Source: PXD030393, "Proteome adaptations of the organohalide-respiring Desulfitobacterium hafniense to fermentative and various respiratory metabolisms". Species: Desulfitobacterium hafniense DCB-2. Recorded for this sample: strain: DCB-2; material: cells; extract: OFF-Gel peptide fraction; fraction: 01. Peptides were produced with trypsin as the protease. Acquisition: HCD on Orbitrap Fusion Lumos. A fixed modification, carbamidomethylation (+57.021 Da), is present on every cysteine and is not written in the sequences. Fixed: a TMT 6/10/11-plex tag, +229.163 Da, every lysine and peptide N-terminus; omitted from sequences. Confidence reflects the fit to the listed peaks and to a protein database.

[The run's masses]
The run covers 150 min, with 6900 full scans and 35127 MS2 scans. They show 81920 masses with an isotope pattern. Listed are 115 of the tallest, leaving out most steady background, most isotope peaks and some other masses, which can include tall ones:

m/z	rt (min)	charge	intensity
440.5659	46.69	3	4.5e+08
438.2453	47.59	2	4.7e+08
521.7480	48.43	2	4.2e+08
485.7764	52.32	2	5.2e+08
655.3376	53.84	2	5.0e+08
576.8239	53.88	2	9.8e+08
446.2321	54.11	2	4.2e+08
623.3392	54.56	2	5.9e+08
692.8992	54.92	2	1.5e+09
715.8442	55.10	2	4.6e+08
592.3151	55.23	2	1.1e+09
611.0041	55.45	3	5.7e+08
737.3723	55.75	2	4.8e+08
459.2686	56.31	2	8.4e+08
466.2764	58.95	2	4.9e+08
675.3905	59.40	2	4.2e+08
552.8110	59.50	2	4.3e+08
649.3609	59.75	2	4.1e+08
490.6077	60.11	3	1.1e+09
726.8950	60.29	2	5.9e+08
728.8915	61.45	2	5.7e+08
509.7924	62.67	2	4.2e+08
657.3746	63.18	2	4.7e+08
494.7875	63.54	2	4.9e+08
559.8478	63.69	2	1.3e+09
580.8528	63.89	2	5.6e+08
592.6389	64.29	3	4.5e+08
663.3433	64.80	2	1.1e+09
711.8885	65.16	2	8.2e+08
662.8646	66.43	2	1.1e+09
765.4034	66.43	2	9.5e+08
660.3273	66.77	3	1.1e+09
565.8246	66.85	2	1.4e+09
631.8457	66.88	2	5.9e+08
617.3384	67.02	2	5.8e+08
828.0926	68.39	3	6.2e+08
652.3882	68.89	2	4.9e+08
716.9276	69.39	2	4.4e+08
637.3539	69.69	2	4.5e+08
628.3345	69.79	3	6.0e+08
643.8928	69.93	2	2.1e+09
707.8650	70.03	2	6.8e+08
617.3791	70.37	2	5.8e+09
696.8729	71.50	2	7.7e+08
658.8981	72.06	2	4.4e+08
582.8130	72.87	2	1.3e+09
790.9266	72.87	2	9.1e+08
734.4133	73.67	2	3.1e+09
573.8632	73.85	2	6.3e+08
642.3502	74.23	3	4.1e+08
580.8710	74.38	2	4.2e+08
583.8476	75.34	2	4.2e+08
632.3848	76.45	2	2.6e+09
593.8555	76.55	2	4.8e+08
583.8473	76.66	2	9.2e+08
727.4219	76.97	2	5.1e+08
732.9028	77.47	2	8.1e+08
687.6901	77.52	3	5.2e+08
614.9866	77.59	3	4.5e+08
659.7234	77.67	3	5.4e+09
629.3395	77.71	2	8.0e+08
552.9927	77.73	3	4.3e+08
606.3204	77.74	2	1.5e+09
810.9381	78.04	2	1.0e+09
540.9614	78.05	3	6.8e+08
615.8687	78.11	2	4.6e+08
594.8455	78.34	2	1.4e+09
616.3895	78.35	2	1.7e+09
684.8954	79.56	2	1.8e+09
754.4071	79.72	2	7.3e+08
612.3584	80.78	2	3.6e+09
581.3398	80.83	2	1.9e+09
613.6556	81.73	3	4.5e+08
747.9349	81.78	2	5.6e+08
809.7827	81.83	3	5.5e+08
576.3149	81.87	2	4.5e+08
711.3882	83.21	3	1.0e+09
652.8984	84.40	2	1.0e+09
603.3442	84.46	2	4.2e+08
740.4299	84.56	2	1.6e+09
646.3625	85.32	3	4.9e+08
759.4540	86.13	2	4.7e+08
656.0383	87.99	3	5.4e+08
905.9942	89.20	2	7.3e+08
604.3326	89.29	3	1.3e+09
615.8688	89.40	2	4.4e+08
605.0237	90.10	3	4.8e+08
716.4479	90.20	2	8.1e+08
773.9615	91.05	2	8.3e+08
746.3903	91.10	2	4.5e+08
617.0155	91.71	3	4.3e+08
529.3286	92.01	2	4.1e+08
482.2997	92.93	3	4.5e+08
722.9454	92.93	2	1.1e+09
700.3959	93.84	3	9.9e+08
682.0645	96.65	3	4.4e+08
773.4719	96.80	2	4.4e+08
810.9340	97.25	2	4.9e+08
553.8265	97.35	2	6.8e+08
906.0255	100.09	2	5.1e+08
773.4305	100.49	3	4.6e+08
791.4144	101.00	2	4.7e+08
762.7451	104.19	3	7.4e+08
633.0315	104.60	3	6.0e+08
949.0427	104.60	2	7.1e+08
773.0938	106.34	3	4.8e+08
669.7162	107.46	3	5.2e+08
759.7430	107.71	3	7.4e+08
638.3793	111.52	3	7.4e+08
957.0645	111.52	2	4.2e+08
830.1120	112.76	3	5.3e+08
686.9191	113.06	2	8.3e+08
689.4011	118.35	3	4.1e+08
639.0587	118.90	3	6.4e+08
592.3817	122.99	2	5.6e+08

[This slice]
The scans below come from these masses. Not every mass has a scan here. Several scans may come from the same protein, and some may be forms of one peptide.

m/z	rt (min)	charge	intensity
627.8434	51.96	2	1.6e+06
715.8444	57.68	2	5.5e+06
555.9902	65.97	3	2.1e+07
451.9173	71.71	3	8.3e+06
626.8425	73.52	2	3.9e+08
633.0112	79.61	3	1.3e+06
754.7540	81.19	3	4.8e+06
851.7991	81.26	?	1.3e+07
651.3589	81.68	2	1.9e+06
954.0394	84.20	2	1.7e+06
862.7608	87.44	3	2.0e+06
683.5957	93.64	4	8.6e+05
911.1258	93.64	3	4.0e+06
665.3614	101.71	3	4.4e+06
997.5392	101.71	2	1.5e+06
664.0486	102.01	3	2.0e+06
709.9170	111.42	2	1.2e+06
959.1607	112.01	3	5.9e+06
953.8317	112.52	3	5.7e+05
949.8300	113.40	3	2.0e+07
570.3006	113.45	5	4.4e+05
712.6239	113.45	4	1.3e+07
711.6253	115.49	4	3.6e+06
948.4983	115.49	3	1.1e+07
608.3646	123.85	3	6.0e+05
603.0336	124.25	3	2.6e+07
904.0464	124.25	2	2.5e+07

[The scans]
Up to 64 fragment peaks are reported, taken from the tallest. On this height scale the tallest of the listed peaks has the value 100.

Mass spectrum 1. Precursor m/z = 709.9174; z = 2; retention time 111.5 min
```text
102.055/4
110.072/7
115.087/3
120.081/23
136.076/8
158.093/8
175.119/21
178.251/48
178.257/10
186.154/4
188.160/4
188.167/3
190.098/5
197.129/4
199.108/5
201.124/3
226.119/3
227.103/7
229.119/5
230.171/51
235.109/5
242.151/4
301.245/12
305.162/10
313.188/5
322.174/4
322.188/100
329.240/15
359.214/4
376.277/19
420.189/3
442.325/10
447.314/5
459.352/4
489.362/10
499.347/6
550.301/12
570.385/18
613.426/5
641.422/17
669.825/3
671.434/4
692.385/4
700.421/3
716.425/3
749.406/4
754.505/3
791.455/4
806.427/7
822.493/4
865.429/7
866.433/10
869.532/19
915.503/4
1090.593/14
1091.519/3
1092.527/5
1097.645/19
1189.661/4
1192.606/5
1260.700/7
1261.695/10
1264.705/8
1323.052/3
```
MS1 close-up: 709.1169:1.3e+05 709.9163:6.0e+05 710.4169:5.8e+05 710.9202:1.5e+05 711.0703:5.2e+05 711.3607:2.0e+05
Ranked matches:
1) VLQALDIDFR - high
Source protein: Uroporphyrinogen-III decarboxylase-like protein (Dhaf_2640, B8FW54)
Peak labels:
m/z 322.188: y(2)
m/z 230.171: intact tag
m/z 120.081: F immonium
m/z 175.119: y(1)
m/z 1097.645: b(8)
m/z 869.532: b(6)
m/z 570.385: b(3)
m/z 641.422: b(4)
m/z 329.240: b(1)
m/z 1090.593: y(9)
m/z 301.245: a(1)
m/z 550.301: y(4)
m/z 442.325: b(2)
m/z 305.162: y(2)-NH3
m/z 158.093: y(1)-NH3
m/z 613.426: a(4)
m/z 229.119: internal-LD
m/z 313.188: internal-LQA
m/z 242.151: internal-LQ
m/z 420.189: y(3)-NH3
m/z 201.124: internal-LD-CO
m/z 754.505: b(5)

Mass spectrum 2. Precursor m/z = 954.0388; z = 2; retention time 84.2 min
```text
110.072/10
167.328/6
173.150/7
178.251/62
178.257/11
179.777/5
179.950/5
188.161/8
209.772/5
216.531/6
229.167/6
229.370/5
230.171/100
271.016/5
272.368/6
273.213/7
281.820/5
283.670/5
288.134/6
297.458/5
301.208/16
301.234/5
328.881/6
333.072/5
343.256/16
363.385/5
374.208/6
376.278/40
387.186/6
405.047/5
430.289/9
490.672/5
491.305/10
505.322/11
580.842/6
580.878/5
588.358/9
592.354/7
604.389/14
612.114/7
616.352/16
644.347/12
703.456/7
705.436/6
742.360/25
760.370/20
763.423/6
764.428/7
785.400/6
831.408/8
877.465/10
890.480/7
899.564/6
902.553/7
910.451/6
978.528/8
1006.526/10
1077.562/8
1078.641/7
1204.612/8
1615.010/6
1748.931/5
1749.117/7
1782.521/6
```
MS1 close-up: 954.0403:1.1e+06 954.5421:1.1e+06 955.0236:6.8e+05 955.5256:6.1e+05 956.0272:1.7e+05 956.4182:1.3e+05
Ranked matches:
1) LSGEFNQAQVVEK - high
Source protein: Thioredoxin domain protein (Dhaf_0850, B8FX27)
Peak labels:
m/z 230.171: intact tag
m/z 376.278: y(1)
m/z 343.256: b(1)
m/z 616.352: b(4)
m/z 604.389: y(3)
m/z 505.322: y(2)
m/z 877.465: b(6)
m/z 430.289: b(2)
m/z 588.358: a(4)
m/z 1204.612: b(9)
m/z 703.456: y(4)
m/z 902.553: y(6)
m/z 763.423: b(5)

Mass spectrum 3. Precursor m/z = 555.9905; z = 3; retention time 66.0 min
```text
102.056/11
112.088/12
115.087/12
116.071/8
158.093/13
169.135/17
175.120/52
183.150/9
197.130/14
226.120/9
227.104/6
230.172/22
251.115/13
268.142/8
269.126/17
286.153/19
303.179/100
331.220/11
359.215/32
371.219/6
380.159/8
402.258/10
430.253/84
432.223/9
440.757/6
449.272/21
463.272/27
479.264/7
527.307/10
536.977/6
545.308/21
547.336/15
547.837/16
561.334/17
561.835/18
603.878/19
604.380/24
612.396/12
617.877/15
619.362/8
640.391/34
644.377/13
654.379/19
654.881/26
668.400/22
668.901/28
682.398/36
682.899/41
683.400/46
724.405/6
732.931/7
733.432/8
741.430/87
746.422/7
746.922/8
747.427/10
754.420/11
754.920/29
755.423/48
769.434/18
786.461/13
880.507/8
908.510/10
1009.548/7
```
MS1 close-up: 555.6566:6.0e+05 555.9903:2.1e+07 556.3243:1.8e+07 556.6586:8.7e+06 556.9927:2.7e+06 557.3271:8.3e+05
Ranked matches:
1) EAPLERPVIEQR - high
Source protein: Electron-transferring-flavoprotein dehydrogenase (Dhaf_2774, B8FX79)
Peak labels:
m/z 303.179: y(2)
m/z 741.430: y(6)
m/z 430.253: b(2)
m/z 175.120: y(1)
m/z 683.400: b(10)++ M+2
m/z 682.899: b(10)++ M+1
m/z 682.398: b(10)++
m/z 640.391: b(4)
m/z 359.215: b(1)
m/z 463.272: b(6)++
m/z 654.881: y(11)++ M+1
m/z 230.172: intact tag
m/z 545.308: y(4)
m/z 449.272: y(7)++
m/z 654.379: y(11)++
m/z 286.153: y(2)-NH3
m/z 769.434: b(5)
m/z 561.835: b(8)++ M+1
m/z 169.135: internal-PV-CO
m/z 561.334: b(8)++
m/z 617.877: b(9)++
m/z 197.130: internal-PV
m/z 158.093: y(1)-NH3
m/z 644.377: y(5)
m/z 612.396: a(4)
m/z 112.088: R-NH3 immonium
m/z 331.220: a(1)
m/z 102.056: E immonium
m/z 908.510: b(6)-NH3
m/z 747.427: b(11)++ M+2
m/z 527.307: b(3)
m/z 402.258: a(2)
m/z 432.223: y(3)
m/z 880.507: y(7)-NH3
m/z 746.922: b(11)++ M+1
m/z 1009.548: y(8)-NH3
m/z 746.422: b(11)++
m/z 371.219: y(6)++
m/z 724.405: y(6)-NH3
m/z 440.757: y(7)-NH3++

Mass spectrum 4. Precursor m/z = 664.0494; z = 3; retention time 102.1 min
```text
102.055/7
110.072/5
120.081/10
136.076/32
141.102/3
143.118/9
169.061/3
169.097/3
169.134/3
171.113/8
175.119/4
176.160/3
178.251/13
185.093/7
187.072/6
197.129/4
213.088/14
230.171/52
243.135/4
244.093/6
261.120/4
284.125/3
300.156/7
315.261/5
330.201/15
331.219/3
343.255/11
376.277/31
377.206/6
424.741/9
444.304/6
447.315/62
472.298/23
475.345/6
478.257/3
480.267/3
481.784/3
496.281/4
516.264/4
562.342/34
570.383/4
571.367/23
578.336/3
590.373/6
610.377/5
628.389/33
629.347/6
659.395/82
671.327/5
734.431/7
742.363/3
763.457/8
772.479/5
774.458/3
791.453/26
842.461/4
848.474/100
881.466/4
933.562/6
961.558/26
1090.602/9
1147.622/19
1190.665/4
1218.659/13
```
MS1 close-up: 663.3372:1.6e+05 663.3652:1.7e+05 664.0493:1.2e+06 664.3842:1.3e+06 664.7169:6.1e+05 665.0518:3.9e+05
Ranked matches:
1) IEVGYGLEGALPDAK - high
Source protein: TPM domain-containing protein (Dhaf_0875, B8FX52)
Peak labels:
m/z 848.474: b(6)
m/z 659.395: y(4)
m/z 447.315: y(2)
m/z 230.171: intact tag
m/z 562.342: y(3)
m/z 628.389: b(4)
m/z 136.076: Y immonium
m/z 376.277: y(1)
m/z 961.558: b(7)
m/z 791.453: b(5)
m/z 571.367: b(3)
m/z 472.298: b(2)
m/z 1147.622: b(9)
m/z 330.201: y(4)++
m/z 213.088: internal-PD
m/z 1218.659: b(10)
m/z 343.255: b(1)
m/z 143.118: internal-GL-CO
m/z 1090.602: b(8)
m/z 763.457: a(5)
m/z 171.113: internal-GL
m/z 185.093: internal-PD-CO
m/z 102.055: E immonium
m/z 300.156: internal-GLE
m/z 444.304: a(2)
m/z 187.072: internal-EG
m/z 933.562: a(7)
m/z 610.377: b(4)-H2O
m/z 772.479: y(5)
m/z 315.261: a(1)
m/z 243.135: internal-LE
m/z 1190.665: a(10)
m/z 169.061: internal-EG-H2O
m/z 284.125: internal-PDA

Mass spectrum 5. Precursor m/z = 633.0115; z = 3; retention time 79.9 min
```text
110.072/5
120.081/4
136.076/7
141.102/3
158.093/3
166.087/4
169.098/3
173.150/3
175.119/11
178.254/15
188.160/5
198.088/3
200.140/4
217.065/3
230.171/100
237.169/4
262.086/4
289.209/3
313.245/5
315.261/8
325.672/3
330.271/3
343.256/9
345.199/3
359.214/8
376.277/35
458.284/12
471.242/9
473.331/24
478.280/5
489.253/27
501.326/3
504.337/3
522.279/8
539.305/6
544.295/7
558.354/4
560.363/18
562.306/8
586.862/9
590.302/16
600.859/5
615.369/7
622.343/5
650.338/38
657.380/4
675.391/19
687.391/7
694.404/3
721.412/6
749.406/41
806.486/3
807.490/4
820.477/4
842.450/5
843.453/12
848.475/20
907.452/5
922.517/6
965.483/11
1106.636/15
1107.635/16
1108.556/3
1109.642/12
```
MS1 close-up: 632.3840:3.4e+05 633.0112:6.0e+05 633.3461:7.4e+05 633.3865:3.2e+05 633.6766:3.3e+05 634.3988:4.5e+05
Ranked matches:
1) EYQVVM(+15.99)NIDSPK - high
Source protein: TPM domain-containing protein (Dhaf_0875, B8FX52)
Peak labels:
m/z 230.171: intact tag
m/z 749.406: b(4)
m/z 650.338: b(3)
m/z 376.277: y(1)
m/z 473.331: y(2)
m/z 848.475: b(5)
m/z 675.391: y(4)
m/z 560.363: y(3)
m/z 522.279: b(2)
m/z 359.214: b(1)
m/z 136.076: Y immonium
m/z 721.412: a(4)
m/z 622.343: a(3)
m/z 820.477: a(5)
m/z 237.169: y(2)++
m/z 657.380: y(4)-H2O

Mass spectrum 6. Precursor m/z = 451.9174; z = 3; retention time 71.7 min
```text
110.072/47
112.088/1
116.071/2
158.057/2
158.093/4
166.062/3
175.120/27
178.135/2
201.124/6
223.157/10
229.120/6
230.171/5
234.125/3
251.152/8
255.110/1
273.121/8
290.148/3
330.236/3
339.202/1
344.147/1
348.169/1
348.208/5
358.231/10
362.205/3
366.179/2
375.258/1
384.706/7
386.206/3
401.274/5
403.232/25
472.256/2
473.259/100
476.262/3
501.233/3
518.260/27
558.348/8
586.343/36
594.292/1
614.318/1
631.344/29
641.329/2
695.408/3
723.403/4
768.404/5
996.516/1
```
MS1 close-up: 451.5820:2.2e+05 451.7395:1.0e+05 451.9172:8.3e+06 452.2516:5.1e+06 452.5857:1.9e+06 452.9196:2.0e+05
Ranked matches:
1) QDLHIDLDR - high
Source protein: Stage 0 sporulation protein A homolog (Dhaf_4050, B8FT44)
Peak labels:
m/z 473.259: b(2)
m/z 110.072: H immonium
m/z 586.343: b(3)
m/z 631.344: y(5)
m/z 518.260: y(4)
m/z 175.120: y(1)
m/z 403.232: y(3)
m/z 358.231: b(1)
m/z 223.157: internal-LH-CO
m/z 251.152: internal-LH
m/z 273.121: y(2)-NH3
m/z 558.348: a(3)
m/z 384.706: y(6)++
m/z 201.124: internal-DL-CO
m/z 229.120: internal-DL
m/z 230.171: intact tag
m/z 768.404: y(6)
m/z 158.093: y(1)-NH3
m/z 723.403: b(4)
m/z 362.205: b(4)++
m/z 330.236: a(1)
m/z 501.233: y(4)-NH3
m/z 476.262: b(6)++
m/z 386.206: y(3)-NH3
m/z 695.408: a(4)
m/z 290.148: y(2)
m/z 366.179: internal-DLH
m/z 112.088: R-NH3 immonium
m/z 614.318: y(5)-NH3
m/z 344.147: internal-DLD
m/z 996.516: y(8)

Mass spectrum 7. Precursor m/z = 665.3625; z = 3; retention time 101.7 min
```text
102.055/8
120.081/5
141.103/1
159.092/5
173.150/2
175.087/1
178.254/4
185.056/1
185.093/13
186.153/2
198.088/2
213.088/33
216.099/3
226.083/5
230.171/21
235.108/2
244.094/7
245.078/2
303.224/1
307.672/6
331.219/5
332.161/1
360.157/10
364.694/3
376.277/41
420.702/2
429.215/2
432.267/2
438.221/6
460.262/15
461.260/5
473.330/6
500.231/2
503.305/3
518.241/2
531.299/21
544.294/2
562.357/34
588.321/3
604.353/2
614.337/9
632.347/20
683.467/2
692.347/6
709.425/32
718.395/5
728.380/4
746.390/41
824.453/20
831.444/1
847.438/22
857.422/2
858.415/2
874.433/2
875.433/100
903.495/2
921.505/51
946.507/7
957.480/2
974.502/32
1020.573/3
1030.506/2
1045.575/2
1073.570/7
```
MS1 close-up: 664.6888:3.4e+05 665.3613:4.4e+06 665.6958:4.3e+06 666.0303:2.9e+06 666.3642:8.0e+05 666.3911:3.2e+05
Ranked matches:
1) TEATNEVVPDFWK - high
Source protein: Electron-transferring-flavoprotein dehydrogenase (Dhaf_2774, B8FX79)
Peak labels:
m/z 875.433: b(6)
m/z 921.505: y(5)
m/z 746.390: b(5)
m/z 376.277: y(1)
m/z 562.357: y(2)
m/z 213.088: internal-PD
m/z 709.425: y(3)
m/z 974.502: b(7)
m/z 847.438: a(6)
m/z 230.171: intact tag
m/z 531.299: b(3)
m/z 632.347: b(4)
m/z 824.453: y(4)
m/z 460.262: b(2)
m/z 185.093: internal-PD-CO
m/z 360.157: internal-PDF
m/z 614.337: b(4)-H2O
m/z 102.055: E immonium
m/z 244.094: internal-NE
m/z 1073.570: b(8)
m/z 946.507: a(7)
m/z 120.081: F immonium
m/z 226.083: internal-NE-H2O
m/z 331.219: b(1)
m/z 718.395: a(5)
m/z 461.260: y(5)++
m/z 159.092: W immonium
m/z 728.380: b(5)-H2O
m/z 1020.573: y(6)
m/z 503.305: a(3)
m/z 216.099: internal-TN
m/z 604.353: a(4)
m/z 857.422: b(6)-H2O
m/z 198.088: internal-TN-H2O
m/z 432.267: a(2)
m/z 858.415: b(6)-NH3
m/z 957.480: b(7)-NH3
m/z 1045.575: a(8)
m/z 903.495: y(5)-H2O
m/z 303.224: a(1)

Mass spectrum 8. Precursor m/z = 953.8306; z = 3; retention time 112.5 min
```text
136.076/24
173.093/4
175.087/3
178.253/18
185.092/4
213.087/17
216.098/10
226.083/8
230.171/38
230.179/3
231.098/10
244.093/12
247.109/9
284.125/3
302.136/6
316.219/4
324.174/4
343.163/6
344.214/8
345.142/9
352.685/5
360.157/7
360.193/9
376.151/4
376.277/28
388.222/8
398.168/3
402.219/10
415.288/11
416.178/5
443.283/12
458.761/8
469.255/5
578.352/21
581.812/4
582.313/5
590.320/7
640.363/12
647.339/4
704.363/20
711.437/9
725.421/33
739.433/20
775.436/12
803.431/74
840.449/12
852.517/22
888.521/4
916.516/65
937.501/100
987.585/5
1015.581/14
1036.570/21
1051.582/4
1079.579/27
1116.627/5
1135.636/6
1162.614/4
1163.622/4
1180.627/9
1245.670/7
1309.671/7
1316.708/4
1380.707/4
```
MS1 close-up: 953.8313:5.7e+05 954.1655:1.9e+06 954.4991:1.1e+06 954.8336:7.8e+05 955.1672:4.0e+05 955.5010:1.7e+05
Ranked matches:
1) NVM(+15.99)GGVLYTEATNEVVPDFW(+15.99)K - fairly high
Source protein: Electron-transferring-flavoprotein dehydrogenase (Dhaf_2774, B8FX79)
Peak labels:
m/z 937.501: y(5)
m/z 803.431: b(6)
m/z 916.516: b(7)
m/z 230.171: intact tag
m/z 725.421: y(3)
m/z 376.277: y(1)
m/z 1079.579: b(8)
m/z 136.076: Y immonium
m/z 852.517: b(7)-CH4SO
m/z 1036.570: y(6)
m/z 578.352: y(2)
m/z 704.363: b(5)
m/z 739.433: b(6)-CH4SO
m/z 213.087: internal-PD
m/z 1015.581: b(8)-CH4SO
m/z 244.093: internal-NE
m/z 775.436: a(6)
m/z 443.283: b(2)
m/z 840.449: y(4)
m/z 640.363: b(5)-CH4SO
m/z 415.288: a(2)
m/z 216.098: internal-TN
m/z 231.098: internal-TE
m/z 1180.627: b(9)
m/z 345.142: internal-TNE
m/z 226.083: internal-NE-H2O
m/z 344.214: b(1)
m/z 590.320: b(3)
m/z 1245.670: b(10)-CH4SO
m/z 1309.671: b(10)
m/z 360.157: internal-PDF
m/z 343.163: internal-NEV
m/z 1135.636: y(7)
m/z 302.136: internal-TEA
m/z 469.255: y(5)++
m/z 1116.627: b(9)-CH4SO
m/z 416.178: internal-EATN
m/z 185.092: internal-PD-CO
m/z 1051.582: a(8)
m/z 1380.707: b(11)
m/z 888.521: a(7)
m/z 647.339: b(4)
m/z 1163.622: b(9)-H2O M+1
m/z 1162.614: b(9)-H2O
m/z 173.093: internal-AT
m/z 316.219: a(1)
m/z 1316.708: b(11)-CH4SO
m/z 284.125: internal-TEA-H2O

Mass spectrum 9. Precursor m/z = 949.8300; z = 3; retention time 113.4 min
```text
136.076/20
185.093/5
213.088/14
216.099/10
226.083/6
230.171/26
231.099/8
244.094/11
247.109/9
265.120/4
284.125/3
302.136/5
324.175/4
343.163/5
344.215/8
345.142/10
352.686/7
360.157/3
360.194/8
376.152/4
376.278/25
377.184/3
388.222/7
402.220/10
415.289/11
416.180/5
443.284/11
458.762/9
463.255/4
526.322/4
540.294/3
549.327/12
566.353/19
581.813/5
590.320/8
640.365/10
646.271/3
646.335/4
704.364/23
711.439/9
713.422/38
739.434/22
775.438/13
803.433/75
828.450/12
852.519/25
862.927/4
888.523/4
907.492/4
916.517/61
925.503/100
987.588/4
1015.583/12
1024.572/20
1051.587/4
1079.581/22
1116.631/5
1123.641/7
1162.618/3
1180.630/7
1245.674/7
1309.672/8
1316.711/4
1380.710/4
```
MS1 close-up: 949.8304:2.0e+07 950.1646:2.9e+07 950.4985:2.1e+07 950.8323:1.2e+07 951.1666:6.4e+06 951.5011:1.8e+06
Compared with scan 8, the neutral mass is about 12.00 Da lighter. Shared peaks include that scan's b(5), b(6), b(7), b(8), b(9), b(10), b(11) and y(1). Shifted by that mass, divided by the ion's charge: that scan's y(2) to 566.353, y(3) to 713.422, y(4) to 828.450, y(5) to 925.503, y(5)++ to 463.255.
Ranked matches:
1) NVM(+15.99)GGVLYTEATNEVVPDFW(+3.99)K - fairly high
Source protein: Electron-transferring-flavoprotein dehydrogenase (Dhaf_2774, B8FX79)
Peak labels:
m/z 925.503: y(5)
m/z 803.433: b(6)
m/z 916.517: b(7)
m/z 713.422: y(3)
m/z 230.171: intact tag
m/z 852.519: b(7)-CH4SO
m/z 376.278: y(1)
m/z 704.364: b(5)
m/z 739.434: b(6)-CH4SO
m/z 1079.581: b(8)
m/z 136.076: Y immonium
m/z 1024.572: y(6)
m/z 566.353: y(2)
m/z 213.088: internal-PD
m/z 775.438: a(6)
m/z 1015.583: b(8)-CH4SO
m/z 549.327: y(2)-NH3
m/z 828.450: y(4)
m/z 244.094: internal-NE
m/z 443.284: b(2)
m/z 415.289: a(2)
m/z 640.365: b(5)-CH4SO
m/z 216.099: internal-TN
m/z 345.142: internal-TNE
m/z 247.109: internal-YT-H2O
m/z 231.099: internal-TE
m/z 590.320: b(3)
m/z 1309.672: b(10)
m/z 344.215: b(1)
m/z 1123.641: y(7)
m/z 1180.630: b(9)
m/z 1245.674: b(10)-CH4SO
m/z 226.083: internal-NE-H2O
m/z 416.180: internal-EATN
m/z 1116.631: b(9)-CH4SO
m/z 185.093: internal-PD-CO
m/z 302.136: internal-TEA
m/z 343.163: internal-NEV
m/z 265.120: internal-YT
m/z 526.322: b(3)-CH4SO
m/z 1051.587: a(8)
m/z 1380.710: b(11)
m/z 888.523: a(7)
m/z 463.255: y(5)++
m/z 1316.711: b(11)-CH4SO
m/z 907.492: y(5)-H2O
m/z 360.157: internal-PDF
m/z 284.125: internal-TEA-H2O
m/z 1162.618: b(9)-H2O

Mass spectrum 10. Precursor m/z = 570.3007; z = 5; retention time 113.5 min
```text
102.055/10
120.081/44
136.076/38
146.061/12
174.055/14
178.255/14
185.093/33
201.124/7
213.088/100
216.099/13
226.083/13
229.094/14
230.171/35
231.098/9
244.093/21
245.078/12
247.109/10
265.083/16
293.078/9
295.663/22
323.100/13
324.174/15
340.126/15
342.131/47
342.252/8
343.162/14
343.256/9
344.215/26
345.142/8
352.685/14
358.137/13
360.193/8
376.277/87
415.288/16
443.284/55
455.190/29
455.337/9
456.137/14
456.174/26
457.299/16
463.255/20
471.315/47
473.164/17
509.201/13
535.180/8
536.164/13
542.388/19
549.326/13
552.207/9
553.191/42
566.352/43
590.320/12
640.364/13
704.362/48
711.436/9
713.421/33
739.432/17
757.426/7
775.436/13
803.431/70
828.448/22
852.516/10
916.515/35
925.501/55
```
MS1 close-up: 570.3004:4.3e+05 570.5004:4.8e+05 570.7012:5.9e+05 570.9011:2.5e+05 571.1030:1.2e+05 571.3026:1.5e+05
The same neutral mass as scan 9, in a different charge state and at about the same time. Shared peaks include scan 9's b(6), b(7), y(1), y(2), y(3), y(4), y(5) and y(5)++.
Ranked matches:
1) NVM(+15.99)GGVLYTEATNEVVPDFW(+3.99)K - fairly high
Source protein: Electron-transferring-flavoprotein dehydrogenase (Dhaf_2774, B8FX79)
Peak labels:
m/z 213.088: internal-PD
m/z 376.277: y(1)
m/z 803.431: b(6)
m/z 925.501: y(5)
m/z 443.284: b(2)
m/z 704.362: b(5)
m/z 120.081: F immonium
m/z 566.352: y(2)
m/z 136.076: Y immonium
m/z 230.171: intact tag
m/z 916.515: b(7)
m/z 713.421: y(3)
m/z 185.093: internal-PD-CO
m/z 344.215: b(1)
m/z 828.448: y(4)
m/z 244.093: internal-NE
m/z 463.255: y(5)++
m/z 739.432: b(6)-CH4SO
m/z 415.288: a(2)
m/z 343.162: internal-NEV
m/z 640.364: b(5)-CH4SO
m/z 775.436: a(6)
m/z 216.099: internal-TN
m/z 549.326: y(2)-NH3
m/z 226.083: internal-NE-H2O
m/z 590.320: b(3)
m/z 852.516: b(7)-CH4SO
m/z 102.055: E immonium
m/z 231.098: internal-TE
m/z 345.142: internal-TNE

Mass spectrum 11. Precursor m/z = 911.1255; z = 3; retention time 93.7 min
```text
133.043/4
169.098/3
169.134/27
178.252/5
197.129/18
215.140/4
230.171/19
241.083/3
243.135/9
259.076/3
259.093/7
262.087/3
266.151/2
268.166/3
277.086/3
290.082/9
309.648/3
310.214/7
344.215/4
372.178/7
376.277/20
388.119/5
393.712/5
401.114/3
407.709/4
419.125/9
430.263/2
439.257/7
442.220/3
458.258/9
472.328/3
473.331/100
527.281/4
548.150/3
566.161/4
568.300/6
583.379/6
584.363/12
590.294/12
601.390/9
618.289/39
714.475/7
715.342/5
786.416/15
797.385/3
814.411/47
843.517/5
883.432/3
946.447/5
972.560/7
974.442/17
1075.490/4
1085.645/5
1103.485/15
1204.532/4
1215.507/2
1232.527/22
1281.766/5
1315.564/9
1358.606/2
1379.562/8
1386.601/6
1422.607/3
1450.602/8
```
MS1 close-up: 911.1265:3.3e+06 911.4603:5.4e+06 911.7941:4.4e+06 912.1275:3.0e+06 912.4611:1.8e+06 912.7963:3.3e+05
Ranked matches:
1) NNCPVCEEM(+15.99)APVLEELQPK - high
Source protein: Thioredoxin domain protein (Dhaf_0850, B8FX27)
Peak labels:
m/z 473.331: y(2)
m/z 814.411: b(5)
m/z 618.289: b(3)
m/z 169.134: internal-PV-CO
m/z 1232.527: b(8)
m/z 376.277: y(1)
m/z 230.171: intact tag
m/z 197.129: internal-PV
m/z 974.442: b(6)
m/z 1103.485: b(7)
m/z 786.416: a(5)
m/z 584.363: y(3)-NH3
m/z 590.294: a(3)
m/z 290.082: internal-CE
m/z 419.125: internal-CEE
m/z 243.135: internal-LE
m/z 1315.564: b(9)-CH4SO
m/z 601.390: y(3)
m/z 458.258: b(2)
m/z 1379.562: b(9)
m/z 1450.602: b(10)
m/z 310.214: internal-PVL
m/z 439.257: internal-PVLE
m/z 972.560: y(6)
m/z 372.178: internal-LEE
m/z 714.475: y(4)
m/z 259.093: internal-EE
m/z 583.379: y(3)-H2O
m/z 1386.601: b(10)-CH4SO
m/z 568.300: internal-PVLEE
m/z 843.517: y(5)
m/z 715.342: b(4)
m/z 946.447: a(6)
m/z 1085.645: y(7)
m/z 1281.766: y(9)
m/z 1204.532: a(8)
m/z 133.043: C(cam) immonium
m/z 215.140: internal-LE-CO
m/z 344.215: b(1)
m/z 566.161: internal-CEEM(+15.99)
m/z 1075.490: a(7)
m/z 797.385: b(5)-NH3
m/z 241.083: internal-EE-H2O
m/z 277.086: internal-EM(+15.99)
m/z 259.076: internal-EM(+15.99)-H2O
m/z 268.166: internal-APV
m/z 401.114: internal-CEE-H2O
m/z 262.087: internal-CE-CO
m/z 169.098: internal-AP
m/z 1422.607: a(10)
m/z 430.263: a(2)
m/z 1215.507: b(8)-NH3

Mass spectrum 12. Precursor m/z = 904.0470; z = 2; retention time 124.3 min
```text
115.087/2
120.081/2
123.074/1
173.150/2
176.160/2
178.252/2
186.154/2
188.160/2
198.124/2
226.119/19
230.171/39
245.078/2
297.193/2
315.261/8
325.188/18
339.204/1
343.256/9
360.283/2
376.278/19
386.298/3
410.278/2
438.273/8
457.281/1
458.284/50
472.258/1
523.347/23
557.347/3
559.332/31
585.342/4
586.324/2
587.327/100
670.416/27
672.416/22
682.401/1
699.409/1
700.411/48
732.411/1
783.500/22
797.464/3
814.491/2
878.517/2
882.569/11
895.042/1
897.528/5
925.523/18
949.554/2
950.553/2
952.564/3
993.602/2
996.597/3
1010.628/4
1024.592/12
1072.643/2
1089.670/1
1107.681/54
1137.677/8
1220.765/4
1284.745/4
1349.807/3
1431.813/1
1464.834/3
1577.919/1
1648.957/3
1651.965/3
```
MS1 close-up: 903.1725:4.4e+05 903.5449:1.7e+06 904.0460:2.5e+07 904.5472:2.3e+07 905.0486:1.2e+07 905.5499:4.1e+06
Ranked matches:
1) LDEIPQVLFFK - high
Source protein: Thioredoxin domain protein (Dhaf_0850, B8FX27)
Peak labels:
m/z 587.327: b(3)
m/z 1107.681: y(7)
m/z 458.284: b(2)
m/z 700.411: b(4)
m/z 230.171: intact tag
m/z 559.332: a(3)
m/z 670.416: y(3)
m/z 523.347: y(2)
m/z 783.500: y(4)
m/z 672.416: a(4)
m/z 376.278: y(1)
m/z 226.119: internal-PQ
m/z 925.523: b(6)
m/z 325.188: internal-PQV
m/z 1024.592: b(7)
m/z 882.569: y(5)
m/z 343.256: b(1)
m/z 438.273: internal-IPQV
m/z 1137.677: b(8)
m/z 315.261: a(1)
m/z 897.528: a(6)
m/z 1010.628: y(6)
m/z 1284.745: b(9)
m/z 1220.765: y(8)
m/z 585.342: internal-PQVLF
m/z 797.464: b(5)
m/z 996.597: a(7)
m/z 1349.807: y(9)
m/z 1464.834: y(10)
m/z 993.602: y(6)-NH3
m/z 198.124: internal-PQ-CO
m/z 245.078: internal-DE
m/z 120.081: F immonium
m/z 732.411: internal-PQVLFF
m/z 1431.813: b(10)
m/z 682.401: b(4)-H2O
m/z 895.042: precursor-H2O++
m/z 339.204: internal-IPQ

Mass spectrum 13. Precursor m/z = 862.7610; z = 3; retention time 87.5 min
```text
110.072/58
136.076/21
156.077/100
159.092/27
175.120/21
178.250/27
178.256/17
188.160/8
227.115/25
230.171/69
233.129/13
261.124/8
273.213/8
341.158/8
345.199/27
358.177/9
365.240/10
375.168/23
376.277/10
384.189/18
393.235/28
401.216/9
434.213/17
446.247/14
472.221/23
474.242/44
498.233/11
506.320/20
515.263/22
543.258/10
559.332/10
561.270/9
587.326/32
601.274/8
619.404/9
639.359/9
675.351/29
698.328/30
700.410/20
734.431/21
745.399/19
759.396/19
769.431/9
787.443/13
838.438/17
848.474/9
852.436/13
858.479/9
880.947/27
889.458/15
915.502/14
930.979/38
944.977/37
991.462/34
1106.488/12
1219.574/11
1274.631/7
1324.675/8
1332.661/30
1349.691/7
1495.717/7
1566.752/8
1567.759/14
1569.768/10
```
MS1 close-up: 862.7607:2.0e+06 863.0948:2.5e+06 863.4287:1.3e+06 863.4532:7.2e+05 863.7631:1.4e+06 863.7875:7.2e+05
Ranked matches:
1) DEILSAGYRDPAWGQPPYNAH - high
Source protein: Electron-transferring-flavoprotein dehydrogenase (Dhaf_2774, B8FX79)
Peak labels:
m/z 156.077: y(1)
m/z 230.171: intact tag
m/z 110.072: H immonium
m/z 474.242: b(2)
m/z 944.977: b(15)++
m/z 587.326: b(3)
m/z 698.328: y(6)
m/z 1332.661: b(10)-NH3
m/z 675.351: b(10)++
m/z 159.092: W immonium
m/z 345.199: b(1)
m/z 880.947: b(14)++
m/z 227.115: y(2)
m/z 375.168: internal-PYN
m/z 472.221: internal-PPYN
m/z 136.076: Y immonium
m/z 700.410: b(4)
m/z 759.396: b(12)++
m/z 446.247: a(2)
m/z 915.502: b(7)
m/z 852.436: b(13)++
m/z 233.129: internal-PY-CO
m/z 787.443: b(5)
m/z 559.332: a(3)
m/z 543.258: internal-PPYNA
m/z 358.177: internal-PPY
m/z 858.479: b(6)
m/z 769.431: b(5)-H2O
m/z 601.274: y(5)
m/z 341.158: y(3)
m/z 261.124: internal-PY
m/z 1349.691: b(10)

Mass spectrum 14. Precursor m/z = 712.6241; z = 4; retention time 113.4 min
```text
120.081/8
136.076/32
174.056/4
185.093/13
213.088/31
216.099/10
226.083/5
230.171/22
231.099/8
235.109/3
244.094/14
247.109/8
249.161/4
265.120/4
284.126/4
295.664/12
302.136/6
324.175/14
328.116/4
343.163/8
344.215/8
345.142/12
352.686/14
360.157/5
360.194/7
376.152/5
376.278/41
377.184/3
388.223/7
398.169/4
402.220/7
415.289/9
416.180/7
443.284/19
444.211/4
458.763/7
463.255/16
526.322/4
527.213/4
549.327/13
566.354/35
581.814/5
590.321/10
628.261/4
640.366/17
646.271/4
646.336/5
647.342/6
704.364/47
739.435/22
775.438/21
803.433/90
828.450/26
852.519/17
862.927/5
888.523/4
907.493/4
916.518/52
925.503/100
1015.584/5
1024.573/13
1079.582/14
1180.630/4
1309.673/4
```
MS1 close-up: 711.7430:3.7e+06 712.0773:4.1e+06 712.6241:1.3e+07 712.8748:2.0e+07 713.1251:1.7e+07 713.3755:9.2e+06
The same neutral mass as scan 10, in a different charge state and at about the same time. Shared peaks include scan 10's b(5), b(6), b(7), y(1), y(2), y(4), y(5) and y(5)++.
Ranked matches:
1) NVM(+15.99)GGVLYTEATNEVVPDFW(+3.99)K - fairly high
Source protein: Electron-transferring-flavoprotein dehydrogenase (Dhaf_2774, B8FX79)
Peak labels:
m/z 925.503: y(5)
m/z 803.433: b(6)
m/z 916.518: b(7)
m/z 704.364: b(5)
m/z 376.278: y(1)
m/z 566.354: y(2)
m/z 136.076: Y immonium
m/z 213.088: internal-PD
m/z 828.450: y(4)
m/z 739.435: b(6)-CH4SO
m/z 230.171: intact tag
m/z 775.438: a(6)
m/z 443.284: b(2)
m/z 640.366: b(5)-CH4SO
m/z 852.519: b(7)-CH4SO
m/z 463.255: y(5)++
m/z 244.094: internal-NE
m/z 1079.582: b(8)
m/z 1024.573: y(6)
m/z 185.093: internal-PD-CO
m/z 549.327: y(2)-NH3
m/z 345.142: internal-TNE
m/z 590.321: b(3)
m/z 216.099: internal-TN
m/z 415.289: a(2)
m/z 344.215: b(1)
m/z 343.163: internal-NEV
m/z 247.109: internal-YT-H2O
m/z 231.099: internal-TE
m/z 120.081: F immonium
m/z 416.180: internal-EATN
m/z 647.342: b(4)
m/z 302.136: internal-TEA
m/z 360.157: internal-PDF
m/z 226.083: internal-NE-H2O
m/z 1015.584: b(8)-CH4SO
m/z 265.120: internal-YT
m/z 1309.673: b(10)
m/z 1180.630: b(9)
m/z 444.211: internal-TNEV
m/z 907.493: y(5)-H2O
m/z 284.126: internal-TEA-H2O
m/z 888.523: a(7)
m/z 526.322: b(3)-CH4SO

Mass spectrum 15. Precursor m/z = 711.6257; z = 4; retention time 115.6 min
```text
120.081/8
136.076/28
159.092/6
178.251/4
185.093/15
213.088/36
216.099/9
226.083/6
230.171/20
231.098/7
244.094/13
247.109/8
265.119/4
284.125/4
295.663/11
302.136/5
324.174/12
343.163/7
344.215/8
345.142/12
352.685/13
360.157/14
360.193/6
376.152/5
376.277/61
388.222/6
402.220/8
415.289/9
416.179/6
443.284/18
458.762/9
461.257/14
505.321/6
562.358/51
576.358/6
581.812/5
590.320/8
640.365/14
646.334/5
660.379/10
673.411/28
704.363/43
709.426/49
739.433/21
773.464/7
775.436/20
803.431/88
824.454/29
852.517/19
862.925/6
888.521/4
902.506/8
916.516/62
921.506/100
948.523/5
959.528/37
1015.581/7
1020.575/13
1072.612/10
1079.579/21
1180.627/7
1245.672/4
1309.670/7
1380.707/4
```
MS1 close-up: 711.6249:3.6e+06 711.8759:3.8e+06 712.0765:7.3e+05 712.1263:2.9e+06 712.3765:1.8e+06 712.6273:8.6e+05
Compared with scan 8, this peptide measures about 16.00 Da lighter. Shared peaks include scan 8's b(5), b(6), b(7), b(8), b(9), b(10), b(11) and y(1). Moved by the same mass, divided by the ion's charge: scan 8's y(2) to 562.358, y(3) to 709.426, y(4) to 824.454, y(5) to 921.506, y(5)++ to 461.257.
Ranked matches:
1) NVM(+15.99)GGVLYTEATNEVVPDFWK - high
Source protein: Electron-transferring-flavoprotein dehydrogenase (Dhaf_2774, B8FX79)
Peak labels:
m/z 921.506: y(5)
m/z 803.431: b(6)
m/z 916.516: b(7)
m/z 376.277: y(1)
m/z 562.358: y(2)
m/z 709.426: y(3)
m/z 704.363: b(5)
m/z 213.088: internal-PD
m/z 824.454: y(4)
m/z 136.076: Y immonium
m/z 1079.579: b(8)
m/z 739.433: b(6)-CH4SO
m/z 775.436: a(6)
m/z 230.171: intact tag
m/z 852.517: b(7)-CH4SO
m/z 443.284: b(2)
m/z 185.093: internal-PD-CO
m/z 640.365: b(5)-CH4SO
m/z 360.157: internal-PDF
m/z 461.257: y(5)++
m/z 244.094: internal-NE
m/z 1020.575: y(6)
m/z 345.142: internal-TNE
m/z 216.099: internal-TN
m/z 415.289: a(2)
m/z 120.081: F immonium
m/z 590.320: b(3)
m/z 344.215: b(1)
m/z 247.109: internal-YT-H2O
m/z 1015.581: b(8)-CH4SO
m/z 231.098: internal-TE
m/z 1309.670: b(10)
m/z 343.163: internal-NEV
m/z 1180.627: b(9)
m/z 159.092: W immonium
m/z 416.179: internal-EATN
m/z 226.083: internal-NE-H2O
m/z 302.136: internal-TEA
m/z 888.521: a(7)
m/z 1380.707: b(11)
m/z 284.125: internal-TEA-H2O
m/z 265.119: internal-YT
m/z 1245.672: b(10)-CH4SO

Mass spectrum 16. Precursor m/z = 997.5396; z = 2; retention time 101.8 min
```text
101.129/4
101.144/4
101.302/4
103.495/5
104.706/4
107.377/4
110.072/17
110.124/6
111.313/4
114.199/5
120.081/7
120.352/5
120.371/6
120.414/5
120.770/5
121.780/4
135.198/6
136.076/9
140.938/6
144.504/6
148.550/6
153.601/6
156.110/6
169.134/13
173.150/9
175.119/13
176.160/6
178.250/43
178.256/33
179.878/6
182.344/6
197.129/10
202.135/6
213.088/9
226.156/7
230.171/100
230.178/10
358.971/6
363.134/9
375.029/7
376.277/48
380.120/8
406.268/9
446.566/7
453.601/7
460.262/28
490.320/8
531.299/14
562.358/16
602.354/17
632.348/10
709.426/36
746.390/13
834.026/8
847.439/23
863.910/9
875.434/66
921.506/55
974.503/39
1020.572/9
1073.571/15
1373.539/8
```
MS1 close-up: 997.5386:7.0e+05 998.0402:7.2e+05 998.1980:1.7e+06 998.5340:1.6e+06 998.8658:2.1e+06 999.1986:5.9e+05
Same neutral mass as scan 7, in a different charge state and at about the same time. Recurring here: scan 7's b(6), b(7), b(8), y(1), y(2), y(3), y(5) and y(6).
Ranked matches:
1) TEATNEVVPDFWK - high
Source protein: Electron-transferring-flavoprotein dehydrogenase (Dhaf_2774, B8FX79)
Peak labels:
m/z 230.171: intact tag
m/z 875.434: b(6)
m/z 921.506: y(5)
m/z 376.277: y(1)
m/z 974.503: b(7)
m/z 709.426: y(3)
m/z 460.262: b(2)
m/z 847.439: a(6)
m/z 562.358: y(2)
m/z 1073.571: b(8)
m/z 531.299: b(3)
m/z 746.390: b(5)
m/z 169.134: internal-VP-CO
m/z 632.348: b(4)
m/z 197.129: internal-VP
m/z 213.088: internal-PD
m/z 1020.572: y(6)
m/z 120.081: F immonium

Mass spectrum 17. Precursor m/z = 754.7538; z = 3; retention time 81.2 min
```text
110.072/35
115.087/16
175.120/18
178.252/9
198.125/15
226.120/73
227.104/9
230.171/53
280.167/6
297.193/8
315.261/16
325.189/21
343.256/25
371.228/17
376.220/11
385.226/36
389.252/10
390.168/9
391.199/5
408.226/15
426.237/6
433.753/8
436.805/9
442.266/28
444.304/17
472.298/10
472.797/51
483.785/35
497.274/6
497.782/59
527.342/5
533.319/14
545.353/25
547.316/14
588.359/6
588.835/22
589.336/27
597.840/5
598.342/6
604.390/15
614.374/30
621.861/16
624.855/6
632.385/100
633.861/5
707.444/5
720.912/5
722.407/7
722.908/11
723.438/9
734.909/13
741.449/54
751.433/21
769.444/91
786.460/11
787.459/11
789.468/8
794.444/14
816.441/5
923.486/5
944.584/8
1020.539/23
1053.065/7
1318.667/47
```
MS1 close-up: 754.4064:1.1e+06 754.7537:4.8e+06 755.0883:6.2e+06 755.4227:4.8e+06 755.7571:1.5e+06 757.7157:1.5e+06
Ranked matches:
1) IEKDPSNPEYIETLR - high
Source protein: Stage 0 sporulation protein A homolog (Dhaf_4050, B8FT44)
Peak labels:
m/z 230.171: intact tag
m/z 472.797: b(4)++
m/z 1318.667: y(11)
m/z 343.256: b(1)
m/z 1020.539: y(8)
m/z 175.120: y(1)
m/z 444.304: a(2)
m/z 315.261: a(1)
m/z 621.861: b(7)++
m/z 794.444: y(6)
m/z 734.909: b(9)++
m/z 472.298: b(2)
m/z 389.252: y(3)
m/z 390.168: internal-PEY
m/z 944.584: b(4)
m/z 923.486: y(7)
m/z 816.441: b(10)++

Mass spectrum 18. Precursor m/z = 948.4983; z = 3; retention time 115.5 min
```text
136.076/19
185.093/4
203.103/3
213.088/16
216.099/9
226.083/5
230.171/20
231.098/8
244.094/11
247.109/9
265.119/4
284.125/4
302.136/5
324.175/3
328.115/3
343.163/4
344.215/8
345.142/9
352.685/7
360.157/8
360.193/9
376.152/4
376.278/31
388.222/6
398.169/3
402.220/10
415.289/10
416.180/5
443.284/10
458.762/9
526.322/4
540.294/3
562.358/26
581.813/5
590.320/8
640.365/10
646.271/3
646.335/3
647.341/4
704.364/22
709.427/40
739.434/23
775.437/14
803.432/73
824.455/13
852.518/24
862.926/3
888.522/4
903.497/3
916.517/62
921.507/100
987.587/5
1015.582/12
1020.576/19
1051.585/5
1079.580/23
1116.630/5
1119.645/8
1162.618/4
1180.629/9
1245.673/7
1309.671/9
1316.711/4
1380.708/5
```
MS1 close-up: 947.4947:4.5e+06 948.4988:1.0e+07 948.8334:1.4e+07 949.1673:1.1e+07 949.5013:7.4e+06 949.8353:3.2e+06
The same neutral mass as scan 15, in a different charge state and at about the same time. Shared peaks include scan 15's b(10), b(11), y(1), y(2), y(3), y(4), y(5) and y(6).
Ranked matches:
1) NVM(+15.99)GGVLYTEATNEVVPDFWK - high
Source protein: Electron-transferring-flavoprotein dehydrogenase (Dhaf_2774, B8FX79)
Peak labels:
m/z 921.507: y(5)
m/z 803.432: b(6)
m/z 916.517: b(7)
m/z 709.427: y(3)
m/z 376.278: y(1)
m/z 562.358: y(2)
m/z 852.518: b(7)-CH4SO
m/z 1079.580: b(8)
m/z 739.434: b(6)-CH4SO
m/z 704.364: b(5)
m/z 230.171: intact tag
m/z 1020.576: y(6)
m/z 136.076: Y immonium
m/z 213.088: internal-PD
m/z 775.437: a(6)
m/z 824.455: y(4)
m/z 1015.582: b(8)-CH4SO
m/z 244.094: internal-NE
m/z 443.284: b(2)
m/z 640.365: b(5)-CH4SO
m/z 415.289: a(2)
m/z 1180.629: b(9)
m/z 1309.671: b(10)
m/z 216.099: internal-TN
m/z 247.109: internal-YT-H2O
m/z 345.142: internal-TNE
m/z 1119.645: y(7)
m/z 231.098: internal-TE
m/z 360.157: internal-PDF
m/z 590.320: b(3)
m/z 344.215: b(1)
m/z 1245.673: b(10)-CH4SO
m/z 1116.630: b(9)-CH4SO
m/z 226.083: internal-NE-H2O
m/z 302.136: internal-TEA
m/z 1380.708: b(11)
m/z 416.180: internal-EATN
m/z 1051.585: a(8)
m/z 185.093: internal-PD-CO
m/z 343.163: internal-NEV
m/z 647.341: b(4)
m/z 888.522: a(7)
m/z 1316.711: b(11)-CH4SO
m/z 1162.618: b(9)-H2O
m/z 284.125: internal-TEA-H2O
m/z 526.322: b(3)-CH4SO
m/z 265.119: internal-YT
m/z 203.103: internal-TE-CO
m/z 903.497: y(5)-H2O

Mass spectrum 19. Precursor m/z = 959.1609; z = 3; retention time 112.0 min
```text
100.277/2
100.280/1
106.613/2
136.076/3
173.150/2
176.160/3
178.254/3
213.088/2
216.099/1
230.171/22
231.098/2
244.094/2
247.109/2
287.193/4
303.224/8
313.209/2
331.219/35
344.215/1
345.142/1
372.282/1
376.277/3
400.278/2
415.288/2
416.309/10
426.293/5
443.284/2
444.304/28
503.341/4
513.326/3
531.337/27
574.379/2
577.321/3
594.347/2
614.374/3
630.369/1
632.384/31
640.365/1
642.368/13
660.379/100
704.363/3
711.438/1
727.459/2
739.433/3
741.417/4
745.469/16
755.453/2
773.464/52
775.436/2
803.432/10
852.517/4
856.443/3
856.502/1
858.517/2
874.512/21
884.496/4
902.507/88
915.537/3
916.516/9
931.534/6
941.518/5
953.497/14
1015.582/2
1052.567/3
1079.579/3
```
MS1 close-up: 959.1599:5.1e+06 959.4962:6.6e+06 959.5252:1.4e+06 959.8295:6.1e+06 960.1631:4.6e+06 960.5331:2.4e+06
Ranked matches:
1) NVM(+15.99)GGVLYTEATNEVVPDFW(+31.99)K - low
Source protein: Electron-transferring-flavoprotein dehydrogenase (Dhaf_2774, B8FX79), if the peptide is right
Peak labels:
m/z 230.171: intact tag
m/z 953.497: y(5)
m/z 803.432: b(6)
m/z 916.516: b(7)
m/z 741.417: y(3)
m/z 852.517: b(7)-CH4SO
m/z 739.433: b(6)-CH4SO
m/z 376.277: y(1)
m/z 577.321: y(2)-NH3
m/z 136.076: Y immonium
m/z 1052.567: y(6)
m/z 704.363: b(5)
m/z 1079.579: b(8)
m/z 856.443: y(4)
m/z 775.436: a(6)
m/z 594.347: y(2)
m/z 1015.582: b(8)-CH4SO
m/z 415.288: a(2)
m/z 443.284: b(2)
m/z 640.365: b(5)-CH4SO
m/z 344.215: b(1)

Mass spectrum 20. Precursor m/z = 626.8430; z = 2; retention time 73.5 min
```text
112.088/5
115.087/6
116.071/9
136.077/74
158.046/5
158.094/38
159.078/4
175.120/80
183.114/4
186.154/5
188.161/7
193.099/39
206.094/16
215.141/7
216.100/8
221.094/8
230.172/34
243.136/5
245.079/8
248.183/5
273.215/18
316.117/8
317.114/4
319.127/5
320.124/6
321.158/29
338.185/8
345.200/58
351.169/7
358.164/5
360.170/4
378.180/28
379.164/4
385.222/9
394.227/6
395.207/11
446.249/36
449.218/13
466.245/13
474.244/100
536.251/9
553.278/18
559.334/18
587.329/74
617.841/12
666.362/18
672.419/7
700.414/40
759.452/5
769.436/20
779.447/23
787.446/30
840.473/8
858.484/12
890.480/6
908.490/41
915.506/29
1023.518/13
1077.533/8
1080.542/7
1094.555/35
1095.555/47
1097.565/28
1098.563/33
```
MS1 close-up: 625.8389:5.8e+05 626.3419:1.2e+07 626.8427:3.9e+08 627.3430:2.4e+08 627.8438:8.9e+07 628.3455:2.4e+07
Relative to scan 13, the neutral mass is about 1333.59 Da lighter. Shared peaks include scan 13's b(1), b(2), b(3), b(4), b(5), b(6) and b(7).
Ranked matches:
1) DEILSAGYR - high
Source protein: Electron-transferring-flavoprotein dehydrogenase (Dhaf_2774, B8FX79)
Peak labels:
m/z 474.244: b(2)
m/z 175.120: y(1)
m/z 136.077: Y immonium
m/z 587.329: b(3)
m/z 345.200: b(1)
m/z 908.490: y(8)
m/z 700.414: b(4)
m/z 193.099: internal-GY-CO
m/z 158.094: y(1)-NH3
m/z 446.249: a(2)
m/z 230.172: intact tag
m/z 787.446: b(5)
m/z 321.158: y(2)-NH3
m/z 915.506: b(7)
m/z 378.180: y(3)-NH3
m/z 779.447: y(7)
m/z 769.436: b(5)-H2O
m/z 553.278: y(5)
m/z 559.334: a(3)
m/z 666.362: y(6)
m/z 466.245: y(4)
m/z 449.218: y(4)-NH3
m/z 858.484: b(6)
m/z 617.841: precursor-H2O++
m/z 395.207: y(3)
m/z 536.251: y(5)-NH3
m/z 840.473: b(6)-H2O
m/z 216.100: internal-SAG
m/z 221.094: internal-GY
m/z 338.185: y(2)
m/z 215.141: internal-EI-CO
m/z 672.419: a(4)
m/z 890.480: y(8)-H2O
m/z 759.452: a(5)
m/z 112.088: R-NH3 immonium
m/z 243.136: internal-EI
m/z 159.078: internal-SA
m/z 379.164: internal-SAGY

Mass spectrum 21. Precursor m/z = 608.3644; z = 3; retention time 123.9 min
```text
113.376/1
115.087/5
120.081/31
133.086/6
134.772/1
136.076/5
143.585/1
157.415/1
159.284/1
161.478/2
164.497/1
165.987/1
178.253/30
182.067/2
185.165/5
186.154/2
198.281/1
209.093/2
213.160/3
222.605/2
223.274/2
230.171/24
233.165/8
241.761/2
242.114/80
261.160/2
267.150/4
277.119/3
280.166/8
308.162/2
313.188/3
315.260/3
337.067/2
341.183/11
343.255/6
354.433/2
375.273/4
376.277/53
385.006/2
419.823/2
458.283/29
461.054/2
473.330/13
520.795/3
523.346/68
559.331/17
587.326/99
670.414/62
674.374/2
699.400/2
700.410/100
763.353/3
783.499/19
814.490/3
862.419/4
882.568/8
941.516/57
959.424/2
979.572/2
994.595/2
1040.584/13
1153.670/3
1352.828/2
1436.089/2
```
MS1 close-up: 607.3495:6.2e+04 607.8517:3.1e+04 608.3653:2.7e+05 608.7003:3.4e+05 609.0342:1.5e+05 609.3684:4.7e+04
Against scan 12, this peptide measures about 15.99 Da heavier. The peaks in common include that scan's b(2), b(3), b(4), y(1), y(2), y(3), y(4) and y(5). Shifted by that mass: that scan's b(6) to 941.516, b(7) to 1040.584, b(8) to 1153.670.
Ranked matches:
1) LDEIP(+15.99)QVLFFK - medium
Source protein: Thioredoxin domain protein (Dhaf_0850, B8FX27), if the peptide is right
Peak labels:
m/z 700.410: b(4)
m/z 587.326: b(3)
m/z 242.114: internal-P(+15.99)Q
m/z 523.346: y(2)
m/z 670.414: y(3)
m/z 941.516: b(6)
m/z 376.277: y(1)
m/z 120.081: F immonium
m/z 458.283: b(2)
m/z 230.171: intact tag
m/z 783.499: y(4)
m/z 559.331: a(3)
m/z 1040.584: b(7)
m/z 341.183: internal-P(+15.99)QV
m/z 233.165: internal-LF-CO
m/z 882.568: y(5)
m/z 343.255: b(1)
m/z 185.165: internal-VL-CO
m/z 1153.670: b(8)
m/z 315.260: a(1)
m/z 213.160: internal-VL
m/z 261.160: internal-LF

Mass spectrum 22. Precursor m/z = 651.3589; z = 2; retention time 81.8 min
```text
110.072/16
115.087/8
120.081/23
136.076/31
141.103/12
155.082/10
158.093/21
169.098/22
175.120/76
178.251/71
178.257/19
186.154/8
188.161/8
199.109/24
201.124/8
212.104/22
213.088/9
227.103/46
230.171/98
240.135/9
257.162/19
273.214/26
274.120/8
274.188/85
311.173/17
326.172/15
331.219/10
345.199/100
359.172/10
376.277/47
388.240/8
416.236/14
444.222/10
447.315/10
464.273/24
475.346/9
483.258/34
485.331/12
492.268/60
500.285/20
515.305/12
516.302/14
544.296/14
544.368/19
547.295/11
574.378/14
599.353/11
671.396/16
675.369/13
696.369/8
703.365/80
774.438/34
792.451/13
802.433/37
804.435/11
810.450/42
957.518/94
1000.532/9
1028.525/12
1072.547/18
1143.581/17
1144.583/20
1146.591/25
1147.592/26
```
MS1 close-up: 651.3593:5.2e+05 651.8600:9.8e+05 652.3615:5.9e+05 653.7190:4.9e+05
Ranked matches:
1) DFPNVPEVR - high
Source protein: Anaerobic dimethyl sulfoxide reductase subunit C (Dhaf_1282, B8G220)
Peak labels:
m/z 345.199: b(1)
m/z 230.171: intact tag
m/z 957.518: y(8)
m/z 274.188: y(2)
m/z 703.365: b(4)
m/z 175.120: y(1)
m/z 492.268: b(2)
m/z 227.103: internal-PE
m/z 810.450: y(7)
m/z 802.433: b(5)
m/z 483.258: y(4)-NH3
m/z 774.438: a(5)
m/z 199.109: internal-PE-CO
m/z 464.273: a(2)
m/z 120.081: F immonium
m/z 212.104: internal-PN
m/z 158.093: y(1)-NH3
m/z 500.285: y(4)
m/z 257.162: y(2)-NH3
m/z 311.173: internal-PNV
m/z 326.172: internal-VPE
m/z 675.369: a(4)
m/z 1028.525: b(7)
m/z 599.353: y(5)
m/z 359.172: internal-FPN
m/z 1000.532: a(7)
m/z 696.369: y(6)-NH3

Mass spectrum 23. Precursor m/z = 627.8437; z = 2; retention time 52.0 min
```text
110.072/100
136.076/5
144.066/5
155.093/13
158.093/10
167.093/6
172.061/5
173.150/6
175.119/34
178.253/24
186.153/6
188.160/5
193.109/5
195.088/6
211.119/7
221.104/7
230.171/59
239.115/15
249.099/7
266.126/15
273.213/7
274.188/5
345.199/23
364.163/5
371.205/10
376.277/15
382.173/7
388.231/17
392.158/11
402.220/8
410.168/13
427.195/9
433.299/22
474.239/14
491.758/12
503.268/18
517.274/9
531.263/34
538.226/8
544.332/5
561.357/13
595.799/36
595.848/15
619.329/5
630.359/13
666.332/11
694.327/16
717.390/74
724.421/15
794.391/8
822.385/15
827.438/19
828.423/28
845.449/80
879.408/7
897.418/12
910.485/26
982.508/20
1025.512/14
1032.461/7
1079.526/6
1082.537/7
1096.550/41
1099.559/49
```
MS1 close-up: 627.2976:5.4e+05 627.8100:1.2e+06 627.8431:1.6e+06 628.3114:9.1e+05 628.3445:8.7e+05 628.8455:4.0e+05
Ranked matches:
1) DGEYQGK - high
Source protein: Thioredoxin domain protein (Dhaf_0850, B8FX27)
Peak labels:
m/z 230.171: intact tag
m/z 531.263: b(3)
m/z 910.485: y(6)
m/z 345.199: b(1)
m/z 433.299: y(2)
m/z 503.268: a(3)
m/z 694.327: b(4)
m/z 724.421: y(4)
m/z 822.385: b(5)
m/z 376.277: y(1)
m/z 561.357: y(3)
m/z 666.332: a(4)
m/z 402.220: b(2)
m/z 794.391: a(5)
m/z 879.408: b(6)
m/z 619.329: precursor-NH3++
m/z 544.332: y(3)-NH3
m/z 136.076: Y immonium

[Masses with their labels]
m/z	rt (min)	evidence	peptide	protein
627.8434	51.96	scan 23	DGEYQGK	Thioredoxin domain protein (B8FX27)
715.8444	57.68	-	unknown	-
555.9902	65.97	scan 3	EAPLERPVIEQR	Electron-transferring-flavoprotein dehydrogenase (B8FX79)
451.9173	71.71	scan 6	QDLHIDLDR	Stage 0 sporulation protein A homolog (B8FT44)
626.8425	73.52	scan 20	DEILSAGYR	Electron-transferring-flavoprotein dehydrogenase (B8FX79)
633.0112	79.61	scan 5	EYQVVM(+15.99)NIDSPK	TPM domain-containing protein (B8FX52)
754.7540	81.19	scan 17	IEKDPSNPEYIETLR	Stage 0 sporulation protein A homolog (B8FT44)
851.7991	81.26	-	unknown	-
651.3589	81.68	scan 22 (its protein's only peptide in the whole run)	DFPNVPEVR	Anaerobic dimethyl sulfoxide reductase subunit C (B8G220) (rests on one peptide)
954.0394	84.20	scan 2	LSGEFNQAQVVEK	Thioredoxin domain protein (B8FX27)
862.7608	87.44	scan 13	DEILSAGYRDPAWGQPPYNAH	Electron-transferring-flavoprotein dehydrogenase (B8FX79)
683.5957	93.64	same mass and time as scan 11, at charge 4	NNCPVCEEM(+15.99)APVLEELQPK	Thioredoxin domain protein (B8FX27)
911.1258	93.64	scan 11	NNCPVCEEM(+15.99)APVLEELQPK	Thioredoxin domain protein (B8FX27)
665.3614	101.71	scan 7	TEATNEVVPDFWK	Electron-transferring-flavoprotein dehydrogenase (B8FX79)
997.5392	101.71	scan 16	TEATNEVVPDFWK	Electron-transferring-flavoprotein dehydrogenase (B8FX79)
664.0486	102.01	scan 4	IEVGYGLEGALPDAK	TPM domain-containing protein (B8FX52)
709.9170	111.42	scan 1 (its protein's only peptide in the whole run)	VLQALDIDFR	Uroporphyrinogen-III decarboxylase-like protein (B8FW54) (rests on one peptide)
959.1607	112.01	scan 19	NVM(+15.99)GGVLYTEATNEVVPDFW(+31.99)K (only a guess)	Electron-transferring-flavoprotein dehydrogenase (B8FX79), if the peptide is right
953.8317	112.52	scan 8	NVM(+15.99)GGVLYTEATNEVVPDFW(+15.99)K	Electron-transferring-flavoprotein dehydrogenase (B8FX79)
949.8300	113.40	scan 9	NVM(+15.99)GGVLYTEATNEVVPDFW(+3.99)K	Electron-transferring-flavoprotein dehydrogenase (B8FX79)
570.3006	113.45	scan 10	NVM(+15.99)GGVLYTEATNEVVPDFW(+3.99)K	Electron-transferring-flavoprotein dehydrogenase (B8FX79)
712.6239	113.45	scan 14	NVM(+15.99)GGVLYTEATNEVVPDFW(+3.99)K	Electron-transferring-flavoprotein dehydrogenase (B8FX79)
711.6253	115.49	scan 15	NVM(+15.99)GGVLYTEATNEVVPDFWK	Electron-transferring-flavoprotein dehydrogenase (B8FX79)
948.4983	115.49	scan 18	NVM(+15.99)GGVLYTEATNEVVPDFWK	Electron-transferring-flavoprotein dehydrogenase (B8FX79)
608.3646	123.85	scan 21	LDEIP(+15.99)QVLFFK (uncertain)	Thioredoxin domain protein (B8FX27), if the peptide is right
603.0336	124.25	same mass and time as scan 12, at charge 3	LDEIPQVLFFK	Thioredoxin domain protein (B8FX27)
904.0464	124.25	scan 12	LDEIPQVLFFK	Thioredoxin domain protein (B8FX27)

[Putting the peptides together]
- Scans 2, 11, 12 and 23: 4 peptides of Thioredoxin domain protein (Dhaf_0850, B8FX27). These scans cover residues 29-47 and 71-101 of its 110 residues. Scan 21 may belong here too.
- Scans 3, 7, 8, 9, 10, 13, 14, 15, 16, 18 and 20: 5 peptides of Electron-transferring-flavoprotein dehydrogenase (Dhaf_2774, B8FX79). These scans cover residues 42-74 and 81-101 of its 430 residues. Scan 19 may belong here too.
- Scans 4 and 5: 2 peptides of TPM domain-containing protein (Dhaf_0875, B8FX52). These scans cover residues 121-135 and 171-182 of its 264 residues.
- Scans 6 and 17: 2 peptides of Stage 0 sporulation protein A homolog (Dhaf_4050, B8FT44). These scans cover residues 134-142 and 205-219 of its 227 residues.